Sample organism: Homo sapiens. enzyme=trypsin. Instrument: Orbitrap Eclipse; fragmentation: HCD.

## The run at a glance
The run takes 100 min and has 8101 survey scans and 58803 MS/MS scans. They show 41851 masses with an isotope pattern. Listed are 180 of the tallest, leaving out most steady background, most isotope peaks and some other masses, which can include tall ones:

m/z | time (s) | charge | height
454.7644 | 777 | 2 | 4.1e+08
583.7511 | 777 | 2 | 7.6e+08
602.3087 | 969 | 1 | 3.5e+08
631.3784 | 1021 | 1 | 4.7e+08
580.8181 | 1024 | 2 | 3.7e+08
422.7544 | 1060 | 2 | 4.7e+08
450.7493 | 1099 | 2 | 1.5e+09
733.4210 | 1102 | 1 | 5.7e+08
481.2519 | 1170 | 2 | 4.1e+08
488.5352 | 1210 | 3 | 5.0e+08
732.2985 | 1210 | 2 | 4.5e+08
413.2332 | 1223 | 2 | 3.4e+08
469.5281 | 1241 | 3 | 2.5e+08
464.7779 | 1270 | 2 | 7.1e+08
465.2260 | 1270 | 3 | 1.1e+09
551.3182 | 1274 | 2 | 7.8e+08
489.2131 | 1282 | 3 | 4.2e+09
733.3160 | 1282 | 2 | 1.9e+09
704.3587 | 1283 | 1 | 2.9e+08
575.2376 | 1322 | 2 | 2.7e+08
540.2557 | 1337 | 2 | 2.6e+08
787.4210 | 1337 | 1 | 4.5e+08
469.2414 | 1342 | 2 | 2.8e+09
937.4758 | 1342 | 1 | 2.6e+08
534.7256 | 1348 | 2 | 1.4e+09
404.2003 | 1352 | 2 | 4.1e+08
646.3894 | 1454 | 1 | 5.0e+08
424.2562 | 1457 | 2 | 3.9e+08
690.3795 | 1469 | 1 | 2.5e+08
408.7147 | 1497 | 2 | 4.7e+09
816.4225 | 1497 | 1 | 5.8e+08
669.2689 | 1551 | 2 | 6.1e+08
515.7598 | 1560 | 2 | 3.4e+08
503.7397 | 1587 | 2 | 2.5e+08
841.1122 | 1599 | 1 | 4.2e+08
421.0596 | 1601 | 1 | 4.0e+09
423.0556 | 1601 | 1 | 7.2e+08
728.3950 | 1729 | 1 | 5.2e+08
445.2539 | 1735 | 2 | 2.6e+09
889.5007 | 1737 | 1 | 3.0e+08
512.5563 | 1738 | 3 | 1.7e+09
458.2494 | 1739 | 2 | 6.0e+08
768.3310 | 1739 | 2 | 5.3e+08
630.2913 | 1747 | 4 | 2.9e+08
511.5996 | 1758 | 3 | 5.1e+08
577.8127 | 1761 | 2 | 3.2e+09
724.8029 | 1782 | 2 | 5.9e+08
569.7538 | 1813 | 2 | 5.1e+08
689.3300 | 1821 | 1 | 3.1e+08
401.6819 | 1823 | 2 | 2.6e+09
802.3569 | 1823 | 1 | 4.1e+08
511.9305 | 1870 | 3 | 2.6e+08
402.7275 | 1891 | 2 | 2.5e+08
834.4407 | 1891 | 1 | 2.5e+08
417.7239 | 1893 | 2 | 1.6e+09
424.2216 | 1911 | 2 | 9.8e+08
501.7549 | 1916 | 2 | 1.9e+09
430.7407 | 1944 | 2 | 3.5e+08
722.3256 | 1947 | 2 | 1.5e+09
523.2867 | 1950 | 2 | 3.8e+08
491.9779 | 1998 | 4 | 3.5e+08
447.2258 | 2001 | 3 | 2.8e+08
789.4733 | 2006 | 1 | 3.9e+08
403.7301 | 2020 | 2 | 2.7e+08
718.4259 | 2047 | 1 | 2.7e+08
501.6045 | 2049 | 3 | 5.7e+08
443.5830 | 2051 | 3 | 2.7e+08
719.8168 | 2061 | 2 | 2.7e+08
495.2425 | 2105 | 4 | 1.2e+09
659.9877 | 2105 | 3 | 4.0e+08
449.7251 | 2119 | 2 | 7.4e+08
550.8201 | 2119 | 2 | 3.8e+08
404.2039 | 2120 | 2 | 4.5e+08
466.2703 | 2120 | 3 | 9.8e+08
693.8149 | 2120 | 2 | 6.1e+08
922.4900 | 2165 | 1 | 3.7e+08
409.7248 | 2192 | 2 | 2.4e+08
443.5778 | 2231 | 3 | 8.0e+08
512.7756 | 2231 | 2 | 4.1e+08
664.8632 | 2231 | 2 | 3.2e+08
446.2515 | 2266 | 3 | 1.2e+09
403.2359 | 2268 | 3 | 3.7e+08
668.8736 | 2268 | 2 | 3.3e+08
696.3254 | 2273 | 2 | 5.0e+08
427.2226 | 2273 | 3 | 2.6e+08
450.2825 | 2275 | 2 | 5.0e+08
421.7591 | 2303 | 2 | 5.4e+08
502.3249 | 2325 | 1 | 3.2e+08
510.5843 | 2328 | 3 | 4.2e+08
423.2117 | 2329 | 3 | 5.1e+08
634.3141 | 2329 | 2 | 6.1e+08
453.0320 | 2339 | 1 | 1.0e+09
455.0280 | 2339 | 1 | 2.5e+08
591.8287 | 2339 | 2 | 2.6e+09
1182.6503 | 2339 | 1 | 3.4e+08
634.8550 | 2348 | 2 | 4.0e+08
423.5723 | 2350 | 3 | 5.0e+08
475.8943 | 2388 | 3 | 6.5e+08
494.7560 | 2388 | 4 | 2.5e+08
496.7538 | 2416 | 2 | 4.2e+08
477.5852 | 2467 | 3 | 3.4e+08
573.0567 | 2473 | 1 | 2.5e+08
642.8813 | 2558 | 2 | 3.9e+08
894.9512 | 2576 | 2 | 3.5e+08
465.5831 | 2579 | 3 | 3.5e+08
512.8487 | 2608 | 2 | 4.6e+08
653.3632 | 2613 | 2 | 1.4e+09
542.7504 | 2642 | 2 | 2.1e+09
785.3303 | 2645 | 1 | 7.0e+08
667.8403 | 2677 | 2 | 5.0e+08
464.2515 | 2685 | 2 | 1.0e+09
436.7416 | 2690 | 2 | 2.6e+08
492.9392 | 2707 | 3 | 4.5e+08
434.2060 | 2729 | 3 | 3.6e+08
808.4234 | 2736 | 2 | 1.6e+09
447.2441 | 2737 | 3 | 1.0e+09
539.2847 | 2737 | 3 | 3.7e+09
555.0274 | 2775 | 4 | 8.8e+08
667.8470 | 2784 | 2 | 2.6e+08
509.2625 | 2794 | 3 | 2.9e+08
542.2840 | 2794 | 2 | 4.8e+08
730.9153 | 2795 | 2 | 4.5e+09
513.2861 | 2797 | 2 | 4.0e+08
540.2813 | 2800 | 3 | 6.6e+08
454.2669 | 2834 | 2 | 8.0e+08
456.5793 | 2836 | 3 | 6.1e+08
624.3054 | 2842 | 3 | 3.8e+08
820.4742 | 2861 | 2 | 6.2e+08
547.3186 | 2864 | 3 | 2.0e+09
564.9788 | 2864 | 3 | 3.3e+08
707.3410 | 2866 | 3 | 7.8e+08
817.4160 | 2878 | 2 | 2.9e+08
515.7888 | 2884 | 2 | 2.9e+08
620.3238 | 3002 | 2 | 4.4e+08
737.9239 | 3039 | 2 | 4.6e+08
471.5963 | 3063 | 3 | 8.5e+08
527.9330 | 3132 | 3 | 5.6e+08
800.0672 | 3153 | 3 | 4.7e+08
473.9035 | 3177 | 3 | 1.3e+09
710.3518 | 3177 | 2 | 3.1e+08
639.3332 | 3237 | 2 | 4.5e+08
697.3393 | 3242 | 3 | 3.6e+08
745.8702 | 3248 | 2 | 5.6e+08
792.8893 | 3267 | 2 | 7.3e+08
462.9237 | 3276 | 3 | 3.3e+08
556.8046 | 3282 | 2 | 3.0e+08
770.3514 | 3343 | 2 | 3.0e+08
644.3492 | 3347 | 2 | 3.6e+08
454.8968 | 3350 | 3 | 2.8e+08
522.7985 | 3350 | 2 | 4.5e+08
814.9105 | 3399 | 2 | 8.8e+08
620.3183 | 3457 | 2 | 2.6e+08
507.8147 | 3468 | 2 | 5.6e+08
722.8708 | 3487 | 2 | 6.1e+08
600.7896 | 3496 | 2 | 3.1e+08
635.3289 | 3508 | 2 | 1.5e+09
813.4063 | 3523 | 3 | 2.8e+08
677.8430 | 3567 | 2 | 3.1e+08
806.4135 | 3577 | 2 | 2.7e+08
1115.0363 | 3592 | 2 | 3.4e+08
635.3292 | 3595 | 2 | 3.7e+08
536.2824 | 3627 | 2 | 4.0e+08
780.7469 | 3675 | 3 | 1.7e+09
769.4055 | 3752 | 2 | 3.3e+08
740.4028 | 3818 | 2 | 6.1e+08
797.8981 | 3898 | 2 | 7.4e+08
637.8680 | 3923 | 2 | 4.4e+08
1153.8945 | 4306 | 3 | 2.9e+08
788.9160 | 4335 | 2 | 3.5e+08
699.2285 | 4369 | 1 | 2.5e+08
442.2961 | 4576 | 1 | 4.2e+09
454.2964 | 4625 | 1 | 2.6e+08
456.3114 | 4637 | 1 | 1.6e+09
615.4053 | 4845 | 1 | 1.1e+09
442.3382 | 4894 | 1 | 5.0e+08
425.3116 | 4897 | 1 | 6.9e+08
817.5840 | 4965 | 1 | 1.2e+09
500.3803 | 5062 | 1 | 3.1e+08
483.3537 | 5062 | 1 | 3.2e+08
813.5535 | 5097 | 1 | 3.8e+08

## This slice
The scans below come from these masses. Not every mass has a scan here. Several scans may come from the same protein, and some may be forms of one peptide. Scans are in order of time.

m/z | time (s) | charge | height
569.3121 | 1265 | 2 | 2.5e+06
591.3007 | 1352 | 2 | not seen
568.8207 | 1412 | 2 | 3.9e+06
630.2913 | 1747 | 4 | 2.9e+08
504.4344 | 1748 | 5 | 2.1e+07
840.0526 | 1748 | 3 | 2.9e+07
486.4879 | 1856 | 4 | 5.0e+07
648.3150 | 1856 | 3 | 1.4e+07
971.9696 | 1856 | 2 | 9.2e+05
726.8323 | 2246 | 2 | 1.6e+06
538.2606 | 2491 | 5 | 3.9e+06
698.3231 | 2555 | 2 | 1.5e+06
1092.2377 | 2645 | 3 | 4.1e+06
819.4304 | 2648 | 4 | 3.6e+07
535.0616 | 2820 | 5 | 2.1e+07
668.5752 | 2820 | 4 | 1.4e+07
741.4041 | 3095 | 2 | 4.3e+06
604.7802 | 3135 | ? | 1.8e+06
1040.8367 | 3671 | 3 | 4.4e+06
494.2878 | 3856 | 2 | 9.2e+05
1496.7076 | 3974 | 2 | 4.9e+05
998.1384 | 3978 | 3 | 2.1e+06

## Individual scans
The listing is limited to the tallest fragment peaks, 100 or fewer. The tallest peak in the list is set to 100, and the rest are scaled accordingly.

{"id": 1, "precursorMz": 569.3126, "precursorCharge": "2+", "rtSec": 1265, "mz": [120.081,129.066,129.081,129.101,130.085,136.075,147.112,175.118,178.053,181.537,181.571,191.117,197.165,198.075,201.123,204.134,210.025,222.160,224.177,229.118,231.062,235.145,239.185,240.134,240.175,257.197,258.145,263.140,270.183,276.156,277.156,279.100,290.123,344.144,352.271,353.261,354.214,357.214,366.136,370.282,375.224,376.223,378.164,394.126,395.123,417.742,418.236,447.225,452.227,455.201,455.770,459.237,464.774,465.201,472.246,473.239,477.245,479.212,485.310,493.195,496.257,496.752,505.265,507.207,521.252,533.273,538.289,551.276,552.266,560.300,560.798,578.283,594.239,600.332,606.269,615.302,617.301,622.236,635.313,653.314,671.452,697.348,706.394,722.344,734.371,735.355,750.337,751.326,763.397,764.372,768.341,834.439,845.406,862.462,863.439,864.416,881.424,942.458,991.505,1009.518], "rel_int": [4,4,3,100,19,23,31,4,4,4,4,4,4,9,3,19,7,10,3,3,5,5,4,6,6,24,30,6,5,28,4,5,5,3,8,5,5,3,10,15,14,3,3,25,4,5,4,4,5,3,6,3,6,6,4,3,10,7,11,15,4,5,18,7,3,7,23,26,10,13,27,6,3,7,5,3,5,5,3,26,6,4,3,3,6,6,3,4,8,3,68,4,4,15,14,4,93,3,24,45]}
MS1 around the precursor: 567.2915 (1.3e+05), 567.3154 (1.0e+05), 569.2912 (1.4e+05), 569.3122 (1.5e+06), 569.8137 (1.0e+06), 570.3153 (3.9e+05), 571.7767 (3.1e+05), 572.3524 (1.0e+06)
Fragment matches: 129.10 -> y(1)-H2O; 881.42 -> y(7); 768.34 -> y(6); 1009.52 -> y(8); 147.11 -> y(1); 258.15 -> y(2)-H2O; 276.16 -> y(2); 560.80 -> p-NH3^2; 653.31 -> y(5); 394.13 -> int(N[Deamidated]DY); 257.20 -> b(2); 991.51 -> b(8); 136.08 -> imm(Y); 538.29 -> y(4); 130.09 -> y(1)-NH3; 505.27 -> y(8)^2; 370.28 -> b(3); 862.46 -> b(7); 493.20 -> int(N[Deamidated]DYV); 375.22 -> y(3); 560.30 -> p-H2O^2; 485.31 -> b(4); 763.40 -> b(6); 352.27 -> b(3)-H2O; 600.33 -> b(5); 507.21 -> int(IN[Deamidated]DY); 240.18 -> b(2)-NH3; 263.14 -> int(YV); 353.26 -> b(3)-NH3; 496.75 -> y(8)-NH3^2; 235.15 -> int(YV-CO); 231.06 -> int(N[Deamidated]D); 279.10 -> int(DY); 239.19 -> b(2)-H2O; 496.26 -> b(8)^2; 751.33 -> y(6)-NH3; 635.31 -> y(5)-H2O; 344.14 -> int(IN[Deamidated]D); 229.12 -> int(IN[Deamidated]); 378.16 -> int(DYV); 357.21 -> y(3)-H2O; 750.34 -> y(6)-H2O; 521.25 -> y(4)-NH3; 201.12 -> int(IN[Deamidated]-CO)
Candidates, best first:
1. KKIN[Deamidated]DYVEK (confident)
Protein: Alpha-1-antiproteinase (SERPINA1, P34955, Bos taurus), a common contaminant

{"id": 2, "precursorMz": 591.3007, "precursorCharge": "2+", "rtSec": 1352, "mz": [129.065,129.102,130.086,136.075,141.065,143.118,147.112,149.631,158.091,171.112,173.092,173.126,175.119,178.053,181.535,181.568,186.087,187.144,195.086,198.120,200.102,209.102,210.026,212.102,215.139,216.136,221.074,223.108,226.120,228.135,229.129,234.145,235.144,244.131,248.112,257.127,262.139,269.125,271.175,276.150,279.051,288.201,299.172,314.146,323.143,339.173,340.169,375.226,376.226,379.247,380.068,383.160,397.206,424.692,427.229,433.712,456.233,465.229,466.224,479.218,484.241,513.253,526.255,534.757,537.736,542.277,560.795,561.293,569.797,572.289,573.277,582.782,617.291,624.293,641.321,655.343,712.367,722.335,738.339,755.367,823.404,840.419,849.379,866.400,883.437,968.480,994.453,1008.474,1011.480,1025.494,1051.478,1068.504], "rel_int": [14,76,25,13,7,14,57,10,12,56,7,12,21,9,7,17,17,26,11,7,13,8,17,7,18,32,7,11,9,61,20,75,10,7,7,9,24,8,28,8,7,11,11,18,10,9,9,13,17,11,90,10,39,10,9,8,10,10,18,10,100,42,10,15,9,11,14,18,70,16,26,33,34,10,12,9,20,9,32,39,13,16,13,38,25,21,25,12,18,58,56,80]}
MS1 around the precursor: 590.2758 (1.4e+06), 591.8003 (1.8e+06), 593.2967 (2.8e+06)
Fragment matches: 484.24 -> y(4); 1068.50 -> y(10); 129.10 -> y(1)-H2O; 234.15 -> y(2); 228.14 -> b(3); 147.11 -> y(1); 1051.48 -> y(10)-NH3; 171.11 -> b(2); 755.37 -> y(6); 397.21 -> y(3); 866.40 -> y(7)-NH3; 582.78 -> p-NH3^2; 738.34 -> y(6)-NH3; 216.14 -> y(2)-H2O; 271.18 -> a(4); 883.44 -> y(7); 130.09 -> y(1)-NH3; 994.45 -> y(9)-NH3; 466.22 -> y(4)-H2O; 314.15 -> int(AQN); 1011.48 -> y(9); 186.09 -> int(GGA); 534.76 -> y(10)^2; 129.07 -> int(GA); 143.12 -> a(2); 136.08 -> imm(Y); 200.10 -> int(AQ); 641.32 -> y(5); 299.17 -> b(4); 624.29 -> y(5)-NH3; 427.23 -> b(5)
Candidates, best first:
1. IGGAQNR[Deamidated]SYSK (probable)
Protein: Macrophage migration inhibitory factor (MIF, P14174)

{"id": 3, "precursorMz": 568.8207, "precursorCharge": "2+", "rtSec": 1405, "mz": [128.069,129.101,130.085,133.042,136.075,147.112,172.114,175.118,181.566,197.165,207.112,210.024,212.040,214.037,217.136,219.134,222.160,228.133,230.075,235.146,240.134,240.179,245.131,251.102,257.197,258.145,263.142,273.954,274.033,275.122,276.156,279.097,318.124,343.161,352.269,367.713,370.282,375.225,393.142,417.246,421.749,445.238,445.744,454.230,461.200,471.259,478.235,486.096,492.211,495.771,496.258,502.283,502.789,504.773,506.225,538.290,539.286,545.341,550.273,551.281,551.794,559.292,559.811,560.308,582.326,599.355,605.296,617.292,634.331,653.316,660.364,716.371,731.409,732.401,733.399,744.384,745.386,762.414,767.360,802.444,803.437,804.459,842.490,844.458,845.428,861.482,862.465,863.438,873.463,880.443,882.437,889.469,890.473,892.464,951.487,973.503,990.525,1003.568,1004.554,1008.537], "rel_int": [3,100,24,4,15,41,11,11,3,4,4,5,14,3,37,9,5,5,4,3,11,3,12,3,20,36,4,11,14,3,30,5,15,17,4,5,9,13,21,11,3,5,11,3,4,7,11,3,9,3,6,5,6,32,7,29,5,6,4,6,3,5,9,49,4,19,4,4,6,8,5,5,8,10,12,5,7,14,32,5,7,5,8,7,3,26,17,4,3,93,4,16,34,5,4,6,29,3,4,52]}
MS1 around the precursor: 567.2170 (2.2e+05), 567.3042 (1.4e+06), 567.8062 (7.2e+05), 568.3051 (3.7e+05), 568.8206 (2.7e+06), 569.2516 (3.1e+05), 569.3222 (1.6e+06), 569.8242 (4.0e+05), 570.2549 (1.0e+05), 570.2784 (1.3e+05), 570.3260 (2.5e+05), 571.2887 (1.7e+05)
Relative to scan 1, this peptide measures about 0.98 Da lighter. Recurring here: that scan's b(2), b(3), y(1), y(2), y(3), y(4) and y(5). Shifted by that mass, divided by the ion's charge: that scan's b(5) to 599.36, b(6) to 762.41, b(7) to 861.48, b(8) to 990.53, b(8)^2 to 495.77.
Fragment matches: 129.10 -> y(1)-H2O; 880.44 -> y(7); 1008.54 -> y(8); 560.31 -> p-NH3^2; 147.11 -> y(1); 258.15 -> y(2)-H2O; 767.36 -> y(6); 504.77 -> y(8)^2; 276.16 -> y(2); 990.53 -> b(8); 538.29 -> y(4); 861.48 -> b(7); 130.09 -> y(1)-NH3; 393.14 -> int(NDY); 257.20 -> b(2); 599.36 -> b(5); 343.16 -> int(IND); 136.08 -> imm(Y); 762.41 -> b(6); 375.23 -> y(3); 492.21 -> int(NDYV); 559.81 -> p-H2O^2; 370.28 -> b(3); 653.32 -> y(5); 745.39 -> b(6)-NH3; 471.26 -> int(KIND); 506.23 -> int(INDY); 844.46 -> b(7)-NH3; 496.26 -> y(8)-NH3^2; 973.50 -> b(8)-NH3; 228.13 -> int(IN); 279.10 -> int(DY); 263.14 -> int(YV); 582.33 -> b(5)-NH3; 352.27 -> b(3)-H2O; 235.15 -> int(YV-CO); 495.77 -> b(8)^2; 251.10 -> int(DY-CO)
Candidates, best first:
1. KKINDYVEK (confident)
Protein: Alpha-1-antiproteinase (SERPINA1, P34955, Bos taurus), a common contaminant

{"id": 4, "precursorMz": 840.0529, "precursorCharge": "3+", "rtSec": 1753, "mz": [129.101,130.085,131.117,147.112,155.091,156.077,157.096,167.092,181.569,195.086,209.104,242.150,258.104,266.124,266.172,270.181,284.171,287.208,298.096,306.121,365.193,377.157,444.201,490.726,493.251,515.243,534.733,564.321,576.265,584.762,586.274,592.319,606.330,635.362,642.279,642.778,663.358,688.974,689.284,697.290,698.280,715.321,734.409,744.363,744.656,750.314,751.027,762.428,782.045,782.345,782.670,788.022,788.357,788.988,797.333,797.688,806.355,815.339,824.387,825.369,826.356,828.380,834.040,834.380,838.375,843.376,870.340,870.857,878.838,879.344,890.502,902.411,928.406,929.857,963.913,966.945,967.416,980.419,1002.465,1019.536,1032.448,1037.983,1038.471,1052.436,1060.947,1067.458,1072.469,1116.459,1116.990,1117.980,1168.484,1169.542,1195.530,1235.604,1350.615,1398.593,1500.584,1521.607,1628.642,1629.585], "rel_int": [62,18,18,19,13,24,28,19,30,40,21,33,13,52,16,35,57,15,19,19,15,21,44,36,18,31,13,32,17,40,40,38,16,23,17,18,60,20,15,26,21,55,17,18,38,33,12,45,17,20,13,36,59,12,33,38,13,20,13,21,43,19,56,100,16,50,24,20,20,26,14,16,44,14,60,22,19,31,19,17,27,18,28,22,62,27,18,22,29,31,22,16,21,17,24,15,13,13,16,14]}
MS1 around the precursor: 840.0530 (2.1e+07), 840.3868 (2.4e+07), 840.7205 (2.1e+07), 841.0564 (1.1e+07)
Fragment matches: 834.38 -> p-NH3^3; 1060.95 -> y(19)^2; 129.10 -> a(2); 963.91 -> y(17)^2; 663.36 -> b(7); 788.36 -> y(21)^3 13C; 284.17 -> y(2); 834.04 -> p-H2O^3; 715.32 -> y(6); 266.12 -> int(HQ); 843.38 -> y(7); 762.43 -> b(8); 928.41 -> y(16)^2; 444.20 -> y(3); 826.36 -> y(7)-NH3; 586.27 -> y(5); 195.09 -> int(GH); 584.76 -> y(10)^2; 592.32 -> b(6); 788.02 -> y(21)^3; 490.73 -> y(8)^2; 270.18 -> b(3); 242.15 -> int(LQ); 750.31 -> y(13)^2; 980.42 -> y(8); 1117.98 -> b(21)^2; 515.24 -> y(4); 157.10 -> b(2); 1067.46 -> y(9); 1032.45 -> y(18)^2; 870.34 -> y(15)-NH3^2; 1350.62 -> b(13); 635.36 -> a(7); 1116.46 -> y(20)-NH3^2; 966.95 -> b(18)^2; 1052.44 -> y(19)-NH3^2; 698.28 -> y(6)-NH3; 825.37 -> y(7)-H2O; 209.10 -> int(HA); 147.11 -> y(1); 167.09 -> int(GH-CO); 298.10 -> int(C[Carbamidomethyl]H); 1002.47 -> b(19)^2; 1037.98 -> b(20)^2; 642.78 -> y(11)^2 13C; 130.09 -> y(1)-NH3; 1235.60 -> b(12); 642.28 -> y(11)^2; 1019.54 -> b(10); 838.38 -> b(16)^2; 902.41 -> b(17)^2; 1628.64 -> y(14); 1398.59 -> y(12); 365.19 -> int(GHAV); 890.50 -> b(9)
Candidates, best first:
1. GVLQGHAVQETDDTSHQEAAC[Carbamidomethyl]HK (confident)
Protein: Alpha-1-antiproteinase (SERPINA1, P34955, Bos taurus), a common contaminant

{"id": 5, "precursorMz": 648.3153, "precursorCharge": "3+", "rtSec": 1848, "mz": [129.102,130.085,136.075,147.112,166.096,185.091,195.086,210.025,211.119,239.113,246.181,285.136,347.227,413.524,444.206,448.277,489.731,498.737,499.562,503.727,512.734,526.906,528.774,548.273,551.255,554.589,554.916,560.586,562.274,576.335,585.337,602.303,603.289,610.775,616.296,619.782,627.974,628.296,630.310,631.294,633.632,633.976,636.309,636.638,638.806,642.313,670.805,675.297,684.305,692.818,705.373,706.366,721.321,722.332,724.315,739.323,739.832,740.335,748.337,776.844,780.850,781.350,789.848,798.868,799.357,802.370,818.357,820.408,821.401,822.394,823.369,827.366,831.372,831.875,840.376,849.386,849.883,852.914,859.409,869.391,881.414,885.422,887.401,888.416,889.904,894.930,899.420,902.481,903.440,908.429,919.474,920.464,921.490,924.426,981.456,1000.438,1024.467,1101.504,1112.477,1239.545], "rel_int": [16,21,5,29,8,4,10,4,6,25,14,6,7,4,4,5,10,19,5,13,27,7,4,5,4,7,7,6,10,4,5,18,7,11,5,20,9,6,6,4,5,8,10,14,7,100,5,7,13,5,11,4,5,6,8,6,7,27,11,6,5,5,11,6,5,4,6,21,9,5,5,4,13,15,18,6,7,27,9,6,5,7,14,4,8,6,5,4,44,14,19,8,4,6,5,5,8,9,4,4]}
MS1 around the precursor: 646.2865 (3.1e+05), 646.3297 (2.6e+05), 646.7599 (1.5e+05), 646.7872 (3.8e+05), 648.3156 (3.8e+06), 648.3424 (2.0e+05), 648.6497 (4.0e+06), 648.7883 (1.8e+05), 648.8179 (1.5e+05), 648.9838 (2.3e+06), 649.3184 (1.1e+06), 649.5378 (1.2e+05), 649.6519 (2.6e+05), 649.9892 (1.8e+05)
Fragment matches: 642.31 -> p-H2O^3; 903.44 -> y(15)^2; 147.11 -> y(1); 852.91 -> y(14)^2; 512.73 -> b(8)^2; 740.34 -> b(6); 239.11 -> b(2); 130.09 -> y(1)-NH3; 820.41 -> y(7); 619.78 -> b(10)^2; 919.47 -> y(8); 602.30 -> y(10)^2; 840.38 -> b(14)-H2O^2; 129.10 -> y(1)-H2O; 246.18 -> y(2); 887.40 -> b(7); 503.73 -> b(8)-H2O^2; 684.31 -> b(11)^2; 789.85 -> b(13)-H2O^2; 705.37 -> y(6); 748.34 -> b(12)^2; 610.78 -> b(10)-H2O^2; 562.27 -> b(9)^2; 859.41 -> a(7); 889.90 -> b(15)-H2O^2; 1024.47 -> b(8); 347.23 -> y(3); 849.88 -> b(14)^2 13C; 675.30 -> b(11)-H2O^2; 211.12 -> a(2); 722.33 -> b(6)-H2O; 739.32 -> b(12)-H2O^2; 849.39 -> b(14)^2; 894.93 -> y(15)-NH3^2; 869.39 -> b(7)-H2O; 798.87 -> b(13)^2; 285.14 -> int(FH); 448.28 -> y(4); 576.34 -> y(5); 444.21 -> b(7)^2; 528.77 -> y(9)^2
Candidates, best first:
1. HTTERDFHVDEQTTVK (confident)
Protein: Alpha-1-antiproteinase (SERPINA1, P34955, Bos taurus), a common contaminant

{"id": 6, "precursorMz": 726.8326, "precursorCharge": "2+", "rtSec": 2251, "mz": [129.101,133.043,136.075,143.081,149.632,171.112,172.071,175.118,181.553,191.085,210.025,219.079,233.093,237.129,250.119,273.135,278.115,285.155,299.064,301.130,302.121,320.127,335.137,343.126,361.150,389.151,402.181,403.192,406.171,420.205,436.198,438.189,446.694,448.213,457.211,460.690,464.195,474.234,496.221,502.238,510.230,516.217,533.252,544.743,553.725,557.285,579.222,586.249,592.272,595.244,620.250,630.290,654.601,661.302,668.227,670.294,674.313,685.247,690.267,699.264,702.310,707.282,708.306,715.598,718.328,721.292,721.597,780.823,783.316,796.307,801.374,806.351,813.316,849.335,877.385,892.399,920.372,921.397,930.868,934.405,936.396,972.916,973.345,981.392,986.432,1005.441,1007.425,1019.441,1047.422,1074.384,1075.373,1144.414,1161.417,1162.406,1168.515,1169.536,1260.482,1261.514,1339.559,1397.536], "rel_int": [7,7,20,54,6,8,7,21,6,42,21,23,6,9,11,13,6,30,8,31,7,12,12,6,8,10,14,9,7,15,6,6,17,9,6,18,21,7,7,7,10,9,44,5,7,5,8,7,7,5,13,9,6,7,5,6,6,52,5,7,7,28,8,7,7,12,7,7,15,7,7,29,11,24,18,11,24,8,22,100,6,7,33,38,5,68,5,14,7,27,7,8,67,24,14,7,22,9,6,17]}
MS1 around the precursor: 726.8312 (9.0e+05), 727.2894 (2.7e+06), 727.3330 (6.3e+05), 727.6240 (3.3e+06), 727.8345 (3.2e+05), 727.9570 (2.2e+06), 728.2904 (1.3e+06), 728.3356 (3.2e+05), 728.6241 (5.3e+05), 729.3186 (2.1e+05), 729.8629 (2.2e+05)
Fragment matches: 934.41 -> y(8); 1005.44 -> y(9); 285.16 -> b(3); 806.35 -> y(6); 707.28 -> y(5); 464.20 -> y(3); 175.12 -> y(1); 136.08 -> imm(Y); 877.39 -> y(7); 1168.52 -> y(10); 335.14 -> int(GNY); 630.29 -> b(7)-NH3; 448.21 -> b(4); 1261.51 -> b(12)-NH3; 579.22 -> y(4); 171.11 -> b(2); 502.24 -> b(5)-NH3; 133.04 -> imm(C(cam)); 718.33 -> p-NH3^2; 406.17 -> int(GNYA); 1339.56 -> y(12); 670.29 -> y(12)^2
Candidates, best first:
1. LGNYAGAVQDC[Carbamidomethyl]ER (confident)
Protein: Small glutamine-rich tetratricopeptide repeat-containing protein alpha (SGTA, O43765)

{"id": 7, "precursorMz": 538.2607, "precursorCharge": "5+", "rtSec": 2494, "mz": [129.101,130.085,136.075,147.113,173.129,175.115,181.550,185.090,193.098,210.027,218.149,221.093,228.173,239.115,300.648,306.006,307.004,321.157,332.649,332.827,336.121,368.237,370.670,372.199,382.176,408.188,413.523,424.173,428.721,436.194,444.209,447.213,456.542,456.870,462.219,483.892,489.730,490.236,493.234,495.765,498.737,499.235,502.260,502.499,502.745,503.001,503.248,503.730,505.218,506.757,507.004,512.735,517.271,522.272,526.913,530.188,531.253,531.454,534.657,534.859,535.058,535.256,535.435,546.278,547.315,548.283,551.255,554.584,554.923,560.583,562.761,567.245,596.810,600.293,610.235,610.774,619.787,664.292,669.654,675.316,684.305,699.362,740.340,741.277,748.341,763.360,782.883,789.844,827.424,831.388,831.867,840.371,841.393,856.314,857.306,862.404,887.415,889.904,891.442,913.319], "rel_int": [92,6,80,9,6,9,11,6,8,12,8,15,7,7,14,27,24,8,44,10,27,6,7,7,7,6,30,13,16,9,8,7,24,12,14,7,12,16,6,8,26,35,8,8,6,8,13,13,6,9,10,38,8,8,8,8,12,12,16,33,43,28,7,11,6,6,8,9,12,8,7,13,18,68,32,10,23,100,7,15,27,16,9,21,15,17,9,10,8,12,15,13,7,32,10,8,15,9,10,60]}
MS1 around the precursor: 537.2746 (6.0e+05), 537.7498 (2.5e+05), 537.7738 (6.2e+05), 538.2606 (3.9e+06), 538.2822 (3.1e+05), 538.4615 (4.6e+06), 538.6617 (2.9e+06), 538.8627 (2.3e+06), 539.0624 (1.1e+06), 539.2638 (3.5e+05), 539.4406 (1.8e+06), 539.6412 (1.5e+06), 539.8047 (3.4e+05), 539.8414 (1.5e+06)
Relative to scan 5, this peptide measures about 744.34 Da heavier. Shared peaks include that scan's b(2), b(6), b(7), b(7)^2, b(8)^2, b(10)^2, b(11)^2 and b(12)^2. Shifted by that mass: scan 5's y(1) to 891.44 (y(7) here).
Fragment matches: 664.29 -> y(5); 600.29 -> y(5)-CH4SO; 332.65 -> y(5)^2; 535.06 -> p-NH3^5 13C; 512.74 -> b(8)^2; 499.24 -> int(DFHV); 534.86 -> p-NH3^5; 413.52 -> b(10)^3; 535.26 -> p-NH3^5 13C2; 684.31 -> b(11)^2; 456.54 -> b(11)^3; 619.79 -> b(10)^2; 596.81 -> y(10)^2; 763.36 -> y(6); 534.66 -> p-H2O^5; 699.36 -> y(6)-CH4SO; 887.42 -> b(7); 748.34 -> b(12)^2; 300.65 -> y(5)-CH4SO^2; 503.73 -> b(8)-H2O^2; 840.37 -> b(14)-H2O^2; 567.25 -> y(4); 546.28 -> y(9)^2; 789.84 -> b(13)-H2O^2; 610.77 -> b(10)-H2O^2; 891.44 -> y(7); 436.19 -> y(3); 889.90 -> b(15)-H2O^2; 740.34 -> b(6); 782.88 -> y(13)^2; 495.77 -> y(8)^2; 444.21 -> b(7)^2; 382.18 -> y(6)^2; 370.67 -> b(6)^2; 372.20 -> y(3)-CH4SO; 239.12 -> b(2)
Candidates, best first:
1. HTTERDFHVDEQTTVKVPMM[Oxidation]NR (likely)
2. HTTERDFHVDEQTTVKVPM[Oxidation]MNR (unlikely)
Protein: Alpha-1-antiproteinase (SERPINA1, P34955, Bos taurus), a common contaminant

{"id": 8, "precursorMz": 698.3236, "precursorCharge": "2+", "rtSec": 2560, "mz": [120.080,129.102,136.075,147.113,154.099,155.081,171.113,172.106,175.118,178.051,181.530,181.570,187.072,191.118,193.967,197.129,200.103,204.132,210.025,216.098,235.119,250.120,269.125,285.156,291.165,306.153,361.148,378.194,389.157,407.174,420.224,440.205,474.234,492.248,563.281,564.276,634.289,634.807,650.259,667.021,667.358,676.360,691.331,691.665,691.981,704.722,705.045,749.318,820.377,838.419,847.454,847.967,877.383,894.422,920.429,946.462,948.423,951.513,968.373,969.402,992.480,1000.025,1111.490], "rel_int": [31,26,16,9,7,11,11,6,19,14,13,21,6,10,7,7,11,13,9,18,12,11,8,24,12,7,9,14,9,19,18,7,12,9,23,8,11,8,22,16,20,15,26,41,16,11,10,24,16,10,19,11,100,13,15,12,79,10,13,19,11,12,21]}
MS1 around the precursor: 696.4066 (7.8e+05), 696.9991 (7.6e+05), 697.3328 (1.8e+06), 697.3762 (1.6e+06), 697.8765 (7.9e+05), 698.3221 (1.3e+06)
Compared with scan 6, the neutral mass is about 57.02 Da lighter. The peaks in common include scan 6's b(2), b(3) and y(1). Shifted by that mass: that scan's y(3) to 407.17, y(5) to 650.26, y(6) to 749.32, y(7) to 820.38, y(8) to 877.38.
Fragment matches: 877.38 -> y(8); 948.42 -> y(9); 749.32 -> y(6); 285.16 -> b(3); 650.26 -> y(5); 1111.49 -> y(10); 175.12 -> y(1); 407.17 -> y(3); 820.38 -> y(7); 136.08 -> imm(Y); 171.11 -> b(2); 200.10 -> int(AGA); 389.16 -> y(3)-H2O
Candidates, best first:
1. LGNYAGAVQDCER (confident)
Protein: Small glutamine-rich tetratricopeptide repeat-containing protein alpha (SGTA, O43765)

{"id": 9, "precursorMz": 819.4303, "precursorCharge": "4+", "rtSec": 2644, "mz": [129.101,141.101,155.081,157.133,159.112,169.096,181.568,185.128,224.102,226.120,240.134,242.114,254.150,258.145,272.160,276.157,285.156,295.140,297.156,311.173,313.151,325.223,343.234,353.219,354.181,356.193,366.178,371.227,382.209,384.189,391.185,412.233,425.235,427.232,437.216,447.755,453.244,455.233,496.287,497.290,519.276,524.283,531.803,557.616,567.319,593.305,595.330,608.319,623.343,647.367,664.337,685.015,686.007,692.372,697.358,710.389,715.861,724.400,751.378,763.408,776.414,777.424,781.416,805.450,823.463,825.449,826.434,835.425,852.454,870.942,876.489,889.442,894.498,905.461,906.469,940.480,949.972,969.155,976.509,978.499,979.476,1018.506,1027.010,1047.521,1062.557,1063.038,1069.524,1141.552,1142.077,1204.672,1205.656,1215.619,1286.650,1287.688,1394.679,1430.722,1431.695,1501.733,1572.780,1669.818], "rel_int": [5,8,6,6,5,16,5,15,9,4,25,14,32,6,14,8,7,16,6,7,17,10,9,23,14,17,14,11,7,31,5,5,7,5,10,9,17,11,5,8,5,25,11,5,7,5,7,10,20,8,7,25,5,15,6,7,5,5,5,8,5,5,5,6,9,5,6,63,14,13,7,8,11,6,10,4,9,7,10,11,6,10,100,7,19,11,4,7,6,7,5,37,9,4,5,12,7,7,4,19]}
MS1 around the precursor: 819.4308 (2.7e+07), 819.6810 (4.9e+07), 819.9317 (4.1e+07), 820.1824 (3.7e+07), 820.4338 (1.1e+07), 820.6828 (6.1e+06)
Fragment matches: 1027.01 -> y(22)^2; 835.43 -> y(17)^2; 1215.62 -> y(11); 254.15 -> b(3)-H2O; 384.19 -> int(PGSAA); 240.13 -> int(AAP); 685.02 -> y(22)^3; 353.22 -> b(4)-H2O; 1669.82 -> y(17); 453.24 -> int(PAGGAV); 313.15 -> int(APGS); 169.10 -> int(PA); 185.13 -> b(2); 242.11 -> int(PGS); 272.16 -> b(3); 870.94 -> y(18)^2; 1430.72 -> y(14); 894.50 -> b(11); 978.50 -> y(21)^2; 371.23 -> b(4); 608.32 -> y(11)^2; 1018.51 -> y(22)-NH3^2; 906.47 -> y(19)^2; 976.51 -> y(8); 343.23 -> a(4); 224.10 -> int(PGS-H2O); 949.97 -> y(20)^2; 1286.65 -> y(12); 823.46 -> b(10); 141.10 -> int(PA-CO); 647.37 -> y(5); 276.16 -> y(2); 876.49 -> b(11)-H2O; 1204.67 -> b(15)-H2O; 1141.55 -> y(25)^2; 1501.73 -> y(15); 1047.52 -> y(9); 285.16 -> int(GGAV); 311.17 -> int(AAPA); 805.45 -> b(10)-H2O; 297.16 -> int(AAPG); 258.15 -> y(2)-H2O; 905.46 -> y(7); 157.13 -> a(2); 826.43 -> y(17)-H2O^2; 155.08 -> int(PG); 724.40 -> b(9); 751.38 -> y(15)^2; 519.28 -> y(4); 129.10 -> y(1)-H2O; 715.86 -> y(14)^2; 391.19 -> y(3); 776.41 -> y(6); 226.12 -> int(PAG); 1572.78 -> y(16)
Candidates, best first:
1. LASVPAGGAVAVSAAPGSAAPAAGSAPAAAEEKKDEK (confident)
Protein: Large ribosomal subunit protein P2 (RPLP2, P05387)

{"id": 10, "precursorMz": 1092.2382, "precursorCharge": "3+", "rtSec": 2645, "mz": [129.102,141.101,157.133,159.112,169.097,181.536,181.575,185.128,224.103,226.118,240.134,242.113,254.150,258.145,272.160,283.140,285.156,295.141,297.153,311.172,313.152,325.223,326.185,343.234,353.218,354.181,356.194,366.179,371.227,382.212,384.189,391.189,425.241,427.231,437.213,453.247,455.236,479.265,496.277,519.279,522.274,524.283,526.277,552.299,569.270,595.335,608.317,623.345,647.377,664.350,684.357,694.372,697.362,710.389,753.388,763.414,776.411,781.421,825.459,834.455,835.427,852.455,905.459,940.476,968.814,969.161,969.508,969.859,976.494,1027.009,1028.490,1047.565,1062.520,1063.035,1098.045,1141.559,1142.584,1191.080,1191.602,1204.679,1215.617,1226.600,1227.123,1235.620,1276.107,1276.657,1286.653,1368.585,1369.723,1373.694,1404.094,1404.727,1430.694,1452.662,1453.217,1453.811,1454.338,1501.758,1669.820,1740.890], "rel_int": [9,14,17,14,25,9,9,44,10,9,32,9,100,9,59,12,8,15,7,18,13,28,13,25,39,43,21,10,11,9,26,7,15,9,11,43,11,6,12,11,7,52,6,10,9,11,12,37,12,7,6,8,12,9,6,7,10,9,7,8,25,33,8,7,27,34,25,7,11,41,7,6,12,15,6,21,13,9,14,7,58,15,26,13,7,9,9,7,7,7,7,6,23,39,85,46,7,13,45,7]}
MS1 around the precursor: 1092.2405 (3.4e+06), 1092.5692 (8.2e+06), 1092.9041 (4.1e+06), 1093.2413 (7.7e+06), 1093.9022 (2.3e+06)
Same neutral mass as scan 9, at another charge and at about the same time. Shared peaks include scan 9's y(11)^2, y(12), y(14), y(15), y(17), y(17)^2, y(22)^2 and y(25)^2.
Fragment matches: 254.15 -> b(3)-H2O; 272.16 -> b(3); 1215.62 -> y(11); 1669.82 -> y(17); 185.13 -> b(2); 453.25 -> int(PAGGAV); 1027.01 -> y(22)^2; 353.22 -> b(4)-H2O; 240.13 -> int(AAP); 384.19 -> int(PGSAA); 343.23 -> a(4); 835.43 -> y(17)^2; 1430.69 -> y(14); 1141.56 -> y(25)^2; 311.17 -> int(AAPA); 157.13 -> a(2); 1226.60 -> y(27)^2; 313.15 -> int(APGS); 1501.76 -> y(15); 608.32 -> y(11)^2; 647.38 -> y(5); 1062.52 -> y(23)^2; 283.14 -> int(PAGG); 371.23 -> b(4); 976.49 -> y(8); 519.28 -> y(4); 776.41 -> y(6); 224.10 -> int(PGS-H2O); 129.10 -> y(1)-H2O; 226.12 -> int(PAG); 1286.65 -> y(12); 242.11 -> int(PGS); 1191.08 -> y(26)^2; 258.15 -> y(2)-H2O; 285.16 -> int(GGAV); 905.46 -> y(7); 1204.68 -> b(15)-H2O; 297.15 -> int(AAPG); 391.19 -> y(3); 1369.72 -> b(33)-H2O^2; 1373.69 -> y(13); 1740.89 -> y(18); 1098.05 -> y(24)^2
Candidates, best first:
1. LASVPAGGAVAVSAAPGSAAPAAGSAPAAAEEKKDEK (confident)
Protein: Large ribosomal subunit protein P2 (RPLP2, P05387)

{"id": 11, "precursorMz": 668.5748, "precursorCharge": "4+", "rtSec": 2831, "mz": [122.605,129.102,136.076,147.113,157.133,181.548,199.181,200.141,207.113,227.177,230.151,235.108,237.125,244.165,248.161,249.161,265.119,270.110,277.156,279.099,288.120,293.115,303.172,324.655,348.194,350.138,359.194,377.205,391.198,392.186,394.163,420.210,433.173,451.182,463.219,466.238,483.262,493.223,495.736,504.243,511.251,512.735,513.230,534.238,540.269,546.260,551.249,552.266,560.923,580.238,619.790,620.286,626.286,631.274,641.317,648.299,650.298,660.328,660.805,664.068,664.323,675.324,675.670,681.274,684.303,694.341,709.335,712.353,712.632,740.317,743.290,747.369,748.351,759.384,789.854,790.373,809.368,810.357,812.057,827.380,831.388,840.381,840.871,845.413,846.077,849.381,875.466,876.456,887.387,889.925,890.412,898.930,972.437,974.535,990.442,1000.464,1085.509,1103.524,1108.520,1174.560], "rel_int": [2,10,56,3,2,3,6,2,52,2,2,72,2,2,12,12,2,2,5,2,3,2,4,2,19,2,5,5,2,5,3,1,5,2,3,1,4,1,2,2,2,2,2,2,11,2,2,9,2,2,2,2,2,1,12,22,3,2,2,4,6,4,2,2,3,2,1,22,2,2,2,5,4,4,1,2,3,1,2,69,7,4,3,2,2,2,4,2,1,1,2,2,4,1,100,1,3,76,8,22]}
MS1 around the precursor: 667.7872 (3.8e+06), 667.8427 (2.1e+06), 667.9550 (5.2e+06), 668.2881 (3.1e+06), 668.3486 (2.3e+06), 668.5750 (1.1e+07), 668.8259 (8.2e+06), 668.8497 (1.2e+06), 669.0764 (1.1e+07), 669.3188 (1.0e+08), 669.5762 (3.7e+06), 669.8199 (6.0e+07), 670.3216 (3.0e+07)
Compared with scan 5, the neutral mass is about 728.35 Da heavier. Recurring here: scan 5's b(7), b(8)^2, b(10)^2, b(11)^2, b(12)^2 and b(14)^2. Moved by the same mass: that scan's y(1) to 875.47 (y(7) here), y(2) to 974.54 (y(8) here).
Fragment matches: 235.11 -> b(4)^2; 648.30 -> y(5); 664.32 -> p-NH3^4; 359.19 -> y(9)^3; 747.37 -> y(6); 664.07 -> p-H2O^4; 748.35 -> b(12)^2; 840.38 -> b(14)-H2O^2; 875.47 -> y(7); 675.32 -> b(17)^3; 840.87 -> b(14)-NH3^2; 684.30 -> b(11)^2; 890.41 -> b(15)-NH3^2; 324.66 -> y(5)^2; 512.74 -> b(8)^2; 898.93 -> b(15)^2; 620.29 -> b(10)^2 13C; 551.25 -> y(4); 845.41 -> y(21)^3; 849.38 -> b(14)^2; 619.79 -> b(10)^2; 889.93 -> b(15)-H2O^2; 887.39 -> b(7); 974.54 -> y(8); 420.21 -> y(3); 631.27 -> y(5)-NH3; 789.85 -> b(13)-H2O^2
Candidates, best first:
1. HTTERDFHVDEQTTVKVPMMNR (confident)
Protein: Alpha-1-antiproteinase (SERPINA1, P34955, Bos taurus), a common contaminant
Likely co-fragmented peptide: YALYDATYETK [z=2] - 147.11 -> y(1); 248.16 -> y(2); 348.19 -> b(3); 377.21 -> y(3); 540.27 -> y(4); 626.29 -> b(5); 641.32 -> y(5); 712.35 -> y(6); 827.38 -> y(7); 990.44 -> y(8)

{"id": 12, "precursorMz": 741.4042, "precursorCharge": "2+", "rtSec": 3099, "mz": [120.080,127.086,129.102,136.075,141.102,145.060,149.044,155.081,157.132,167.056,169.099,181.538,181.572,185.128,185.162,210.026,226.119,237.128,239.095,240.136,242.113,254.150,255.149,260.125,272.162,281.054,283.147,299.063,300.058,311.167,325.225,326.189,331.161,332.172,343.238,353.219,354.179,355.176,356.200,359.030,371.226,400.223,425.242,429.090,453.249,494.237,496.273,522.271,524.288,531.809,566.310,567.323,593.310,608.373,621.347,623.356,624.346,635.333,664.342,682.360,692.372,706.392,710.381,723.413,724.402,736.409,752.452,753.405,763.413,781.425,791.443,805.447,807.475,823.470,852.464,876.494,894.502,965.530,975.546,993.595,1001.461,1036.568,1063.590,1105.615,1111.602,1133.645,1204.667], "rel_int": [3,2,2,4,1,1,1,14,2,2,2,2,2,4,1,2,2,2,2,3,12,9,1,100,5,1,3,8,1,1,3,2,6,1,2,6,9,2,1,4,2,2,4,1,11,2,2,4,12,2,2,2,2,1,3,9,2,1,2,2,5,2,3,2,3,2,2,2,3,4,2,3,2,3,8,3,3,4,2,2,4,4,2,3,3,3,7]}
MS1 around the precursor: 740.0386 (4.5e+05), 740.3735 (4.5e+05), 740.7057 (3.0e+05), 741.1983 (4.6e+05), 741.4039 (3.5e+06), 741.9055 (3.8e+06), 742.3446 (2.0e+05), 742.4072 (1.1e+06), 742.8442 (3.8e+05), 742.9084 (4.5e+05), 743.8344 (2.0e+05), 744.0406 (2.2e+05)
Against scan 9, the neutral mass is about 1792.90 Da lighter. The peaks in common include that scan's b(2), b(3), b(4), b(9), b(10) and b(11).
Fragment matches: 260.13 -> y(3); 155.08 -> int(PG); 242.11 -> y(3)-H2O; 453.25 -> int(PAGGAV); 354.18 -> int(PAGGA); 254.15 -> b(3)-H2O; 1204.67 -> b(15)-H2O; 331.16 -> y(4); 353.22 -> b(4)-H2O; 272.16 -> b(3); 185.13 -> b(2); 876.49 -> b(11)-H2O; 805.45 -> b(10)-H2O; 894.50 -> b(11); 724.40 -> b(9); 1133.65 -> b(14)-H2O; 823.47 -> b(10); 240.14 -> int(AAP); 706.39 -> b(9)-H2O; 226.12 -> int(PAG); 169.10 -> int(PA); 371.23 -> b(4); 127.09 -> int(PG-CO); 157.13 -> a(2); 141.10 -> int(PA-CO); 145.06 -> y(2)-H2O
Candidates, best first:
1. LASVPAGGAVAVSAAPGS (probable)
Protein: Large ribosomal subunit protein P2 (RPLP2, P05387)

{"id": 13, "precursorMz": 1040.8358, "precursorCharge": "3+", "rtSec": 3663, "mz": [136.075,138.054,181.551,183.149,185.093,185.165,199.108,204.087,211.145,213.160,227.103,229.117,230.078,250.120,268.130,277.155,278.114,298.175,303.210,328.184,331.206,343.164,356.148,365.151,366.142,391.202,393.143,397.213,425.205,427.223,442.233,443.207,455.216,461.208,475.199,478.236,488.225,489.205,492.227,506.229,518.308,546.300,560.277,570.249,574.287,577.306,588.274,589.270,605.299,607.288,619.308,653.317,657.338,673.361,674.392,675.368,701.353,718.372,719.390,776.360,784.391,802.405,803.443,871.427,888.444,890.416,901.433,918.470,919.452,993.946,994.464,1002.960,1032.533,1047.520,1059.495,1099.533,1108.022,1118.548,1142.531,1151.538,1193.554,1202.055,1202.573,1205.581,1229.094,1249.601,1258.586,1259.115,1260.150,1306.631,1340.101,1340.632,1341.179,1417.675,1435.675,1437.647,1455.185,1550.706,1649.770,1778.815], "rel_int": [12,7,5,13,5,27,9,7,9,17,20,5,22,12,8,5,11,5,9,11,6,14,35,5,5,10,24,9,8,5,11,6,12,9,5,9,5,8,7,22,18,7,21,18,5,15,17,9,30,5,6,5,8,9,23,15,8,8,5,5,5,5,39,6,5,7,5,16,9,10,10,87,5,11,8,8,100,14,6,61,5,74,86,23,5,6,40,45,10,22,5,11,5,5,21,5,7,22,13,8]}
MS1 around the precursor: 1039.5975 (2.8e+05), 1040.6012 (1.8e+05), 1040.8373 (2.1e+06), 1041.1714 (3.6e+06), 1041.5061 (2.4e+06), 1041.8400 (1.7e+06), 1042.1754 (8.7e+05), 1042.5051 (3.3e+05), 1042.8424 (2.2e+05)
Fragment matches: 1108.02 -> y(20)^2; 1002.96 -> y(18)^2; 1202.06 -> y(22)^2; 1151.54 -> y(21)^2; 1258.59 -> y(23)^2; 803.44 -> y(7); 356.15 -> int(PEE); 605.30 -> b(5); 185.17 -> a(2); 393.14 -> int(DNY); 1205.58 -> y(11); 674.39 -> y(6); 506.23 -> int(LDNY); 1306.63 -> y(12); 1550.71 -> y(14); 230.08 -> int(DN); 1435.68 -> y(13); 227.10 -> int(PE); 518.31 -> y(4); 588.27 -> b(5)-NH3; 213.16 -> b(2); 918.47 -> y(8); 1118.55 -> y(10); 343.16 -> int(LDN); 183.15 -> int(PL-CO); 1649.77 -> y(15); 136.08 -> imm(Y); 455.22 -> int(PEEV); 250.12 -> int(NY-CO); 442.23 -> b(4); 328.18 -> b(3); 278.11 -> int(NY); 1047.52 -> y(9); 391.20 -> int(NYL); 993.95 -> y(18)-H2O^2; 211.15 -> int(PL); 199.11 -> int(PE-CO); 303.21 -> y(2); 701.35 -> b(6)-NH3; 718.37 -> b(6); 1059.50 -> y(19)^2; 1778.82 -> y(16); 425.21 -> b(4)-NH3; 1249.60 -> y(23)-H2O^2; 1142.53 -> y(21)-H2O^2; 277.16 -> int(YL); 1193.55 -> y(22)-NH3^2; 1417.68 -> y(13)-H2O; 888.44 -> b(8)-H2O; 185.09 -> int(SP); 802.41 -> b(7)-NH3; 901.43 -> y(8)-NH3; 298.18 -> int(SPL); 229.12 -> int(LD)
Candidates, best first:
1. VLDNYLTSPLPEEVDETSAEDEGVSQRK (confident)
Protein: Chloride intracellular channel protein 1 (CLIC1, O00299)

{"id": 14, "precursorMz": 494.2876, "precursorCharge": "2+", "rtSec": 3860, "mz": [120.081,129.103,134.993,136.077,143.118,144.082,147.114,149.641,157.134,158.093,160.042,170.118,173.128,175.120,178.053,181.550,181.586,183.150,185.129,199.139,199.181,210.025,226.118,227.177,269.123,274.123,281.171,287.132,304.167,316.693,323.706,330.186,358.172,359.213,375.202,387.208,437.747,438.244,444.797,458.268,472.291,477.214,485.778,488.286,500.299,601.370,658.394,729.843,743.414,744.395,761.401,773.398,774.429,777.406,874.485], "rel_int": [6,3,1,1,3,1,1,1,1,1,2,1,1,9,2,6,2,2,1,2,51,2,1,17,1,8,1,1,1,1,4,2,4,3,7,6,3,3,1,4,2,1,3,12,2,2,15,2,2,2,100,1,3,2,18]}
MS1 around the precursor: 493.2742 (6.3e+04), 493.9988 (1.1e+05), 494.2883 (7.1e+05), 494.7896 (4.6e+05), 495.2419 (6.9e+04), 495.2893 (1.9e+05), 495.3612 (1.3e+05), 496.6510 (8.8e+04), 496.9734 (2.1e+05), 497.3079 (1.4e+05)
Fragment matches: 761.40 -> y(7); 199.18 -> a(2); 874.49 -> y(8); 227.18 -> b(2); 658.39 -> y(6); 488.29 -> y(4); 175.12 -> y(1); 274.12 -> int(LCG); 375.20 -> y(3); 387.21 -> b(4); 358.17 -> y(3)-NH3; 359.21 -> a(4); 485.78 -> p-NH3^2; 438.24 -> y(8)^2 13C; 437.75 -> y(8)^2; 330.19 -> b(3); 601.37 -> y(5); 500.30 -> b(5); 185.13 -> int(LA); 304.17 -> y(2); 157.13 -> int(LA-CO); 287.13 -> y(2)-NH3; 158.09 -> y(1)-NH3
Candidates, best first:
1. LLCGLLAER (confident)
Protein: Macrophage migration inhibitory factor (MIF, P14174)

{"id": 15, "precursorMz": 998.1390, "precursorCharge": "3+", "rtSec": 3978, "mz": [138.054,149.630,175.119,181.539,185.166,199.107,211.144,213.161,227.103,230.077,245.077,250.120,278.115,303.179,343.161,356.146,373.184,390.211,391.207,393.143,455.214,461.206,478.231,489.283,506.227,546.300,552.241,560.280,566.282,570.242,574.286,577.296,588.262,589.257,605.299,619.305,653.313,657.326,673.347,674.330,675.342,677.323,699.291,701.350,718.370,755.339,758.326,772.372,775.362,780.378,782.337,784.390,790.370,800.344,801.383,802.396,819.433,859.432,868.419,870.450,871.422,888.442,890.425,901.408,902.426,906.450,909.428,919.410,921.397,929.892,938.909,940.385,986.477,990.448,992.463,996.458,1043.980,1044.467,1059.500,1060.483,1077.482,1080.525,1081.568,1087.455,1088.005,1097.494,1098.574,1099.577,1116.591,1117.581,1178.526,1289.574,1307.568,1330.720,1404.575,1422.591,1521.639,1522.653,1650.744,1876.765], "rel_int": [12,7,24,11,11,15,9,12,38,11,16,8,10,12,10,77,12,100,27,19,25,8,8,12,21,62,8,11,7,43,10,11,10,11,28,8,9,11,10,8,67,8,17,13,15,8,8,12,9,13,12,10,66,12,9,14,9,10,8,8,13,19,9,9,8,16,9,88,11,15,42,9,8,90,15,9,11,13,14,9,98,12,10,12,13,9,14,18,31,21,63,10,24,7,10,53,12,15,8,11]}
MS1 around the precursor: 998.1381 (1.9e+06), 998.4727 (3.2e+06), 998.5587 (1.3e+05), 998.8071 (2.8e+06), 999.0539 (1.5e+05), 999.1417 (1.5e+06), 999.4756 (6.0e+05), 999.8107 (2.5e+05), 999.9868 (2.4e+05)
Against scan 13, this peptide measures about 128.09 Da lighter. Recurring here: that scan's b(2), b(5) and b(6). Shifted by that mass: scan 13's y(2) to 175.12 (y(1) here), y(4) to 390.21 (y(3) here), y(6) to 546.30 (y(5) here), y(7) to 675.34 (y(6) here), y(8) to 790.37 (y(7) here).
Fragment matches: 390.21 -> y(3); 1077.48 -> y(10); 990.45 -> y(9); 919.41 -> y(8); 356.15 -> int(PEE); 675.34 -> y(6); 790.37 -> y(7); 1178.53 -> y(11); 546.30 -> y(5); 1422.59 -> y(13); 570.24 -> int(PEEVD); 938.91 -> y(17)^2; 227.10 -> int(PE); 1116.59 -> b(10); 605.30 -> b(5); 455.21 -> int(PEEV); 1307.57 -> y(12); 175.12 -> y(1); 506.23 -> int(LDNY); 888.44 -> b(8)-H2O; 393.14 -> int(DNY); 1099.58 -> b(10)-NH3; 906.45 -> b(8); 245.08 -> int(DE); 929.89 -> y(17)-H2O^2; 199.11 -> int(PE-CO); 718.37 -> b(6); 1522.65 -> y(14) 13C; 992.46 -> p-NH3^3; 1098.57 -> b(10)-H2O; 802.40 -> b(7)-NH3; 701.35 -> b(6)-NH3; 772.37 -> y(7)-H2O; 1521.64 -> y(14); 373.18 -> y(3)-NH3; 303.18 -> y(2); 213.16 -> b(2); 489.28 -> y(4); 577.30 -> a(5); 1043.98 -> y(19)^2; 185.17 -> a(2); 657.33 -> y(6)-H2O; 230.08 -> int(DN); 1289.57 -> y(12)-H2O; 278.12 -> int(NY); 588.26 -> b(5)-NH3; 343.16 -> int(LDN); 1404.58 -> y(13)-H2O; 901.41 -> y(8)-H2O; 819.43 -> b(7); 211.14 -> int(PL); 250.12 -> int(NY-CO); 986.48 -> b(9)-NH3; 566.28 -> int(PLPEE)
Candidates, best first:
1. VLDNYLTSPLPEEVDETSAEDEGVSQR (confident)
Protein: Chloride intracellular channel protein 1 (CLIC1, O00299)

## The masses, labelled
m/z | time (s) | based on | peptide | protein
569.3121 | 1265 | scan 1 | KKIN[Deamidated]DYVEK | SERPINA1 of Bos taurus, a contaminant
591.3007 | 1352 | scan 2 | IGGAQNR[Deamidated]SYSK | MIF
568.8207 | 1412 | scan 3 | KKINDYVEK | SERPINA1 of Bos taurus, a contaminant
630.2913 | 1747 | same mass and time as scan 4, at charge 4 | GVLQGHAVQETDDTSHQEAAC[Carbamidomethyl]HK | SERPINA1 of Bos taurus, a contaminant
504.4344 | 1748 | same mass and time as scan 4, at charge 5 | GVLQGHAVQETDDTSHQEAAC[Carbamidomethyl]HK | SERPINA1 of Bos taurus, a contaminant
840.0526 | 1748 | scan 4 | GVLQGHAVQETDDTSHQEAAC[Carbamidomethyl]HK | SERPINA1 of Bos taurus, a contaminant
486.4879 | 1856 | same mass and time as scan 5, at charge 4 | HTTERDFHVDEQTTVK | SERPINA1 of Bos taurus, a contaminant
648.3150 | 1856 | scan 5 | HTTERDFHVDEQTTVK | SERPINA1 of Bos taurus, a contaminant
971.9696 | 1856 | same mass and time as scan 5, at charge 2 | HTTERDFHVDEQTTVK | SERPINA1 of Bos taurus, a contaminant
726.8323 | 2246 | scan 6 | LGNYAGAVQDC[Carbamidomethyl]ER | SGTA
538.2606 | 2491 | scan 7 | HTTERDFHVDEQTTVKVPMM[Oxidation]NR (site uncertain) | SERPINA1 of Bos taurus, a contaminant
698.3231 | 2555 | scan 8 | LGNYAGAVQDCER | SGTA
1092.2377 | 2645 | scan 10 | LASVPAGGAVAVSAAPGSAAPAAGSAPAAAEEKKDEK | RPLP2
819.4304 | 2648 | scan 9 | LASVPAGGAVAVSAAPGSAAPAAGSAPAAAEEKKDEK | RPLP2
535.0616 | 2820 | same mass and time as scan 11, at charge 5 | HTTERDFHVDEQTTVKVPMMNR | SERPINA1 of Bos taurus, a contaminant
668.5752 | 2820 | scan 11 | HTTERDFHVDEQTTVKVPMMNR | SERPINA1 of Bos taurus, a contaminant
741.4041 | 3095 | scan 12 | LASVPAGGAVAVSAAPGS | RPLP2
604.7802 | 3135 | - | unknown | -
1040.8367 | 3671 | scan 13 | VLDNYLTSPLPEEVDETSAEDEGVSQRK | CLIC1
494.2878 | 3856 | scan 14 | LLCGLLAER | MIF
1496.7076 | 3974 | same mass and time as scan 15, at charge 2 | VLDNYLTSPLPEEVDETSAEDEGVSQR | CLIC1
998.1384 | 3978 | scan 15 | VLDNYLTSPLPEEVDETSAEDEGVSQR | CLIC1

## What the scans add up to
- Scans 1, 3, 4, 5, 7 and 11: 4 peptides of Alpha-1-antiproteinase (SERPINA1, P34955, Bos taurus), a common contaminant. These scans cover residues 25-47, 177-185 and 224-245 of its 416 residues.
- Scans 2 and 14: 2 peptides of Macrophage migration inhibitory factor (MIF, P14174). These scans cover residues 68-87 of its 115 residues.
- Scans 9, 10 and 12: 2 peptides of Large ribosomal subunit protein P2 (RPLP2, P05387). These scans cover residues 62-98 of its 115 residues.
- Scans 13 and 15: 2 peptides of Chloride intracellular channel protein 1 (CLIC1, O00299). These scans cover residues 139-166 of its 241 residues.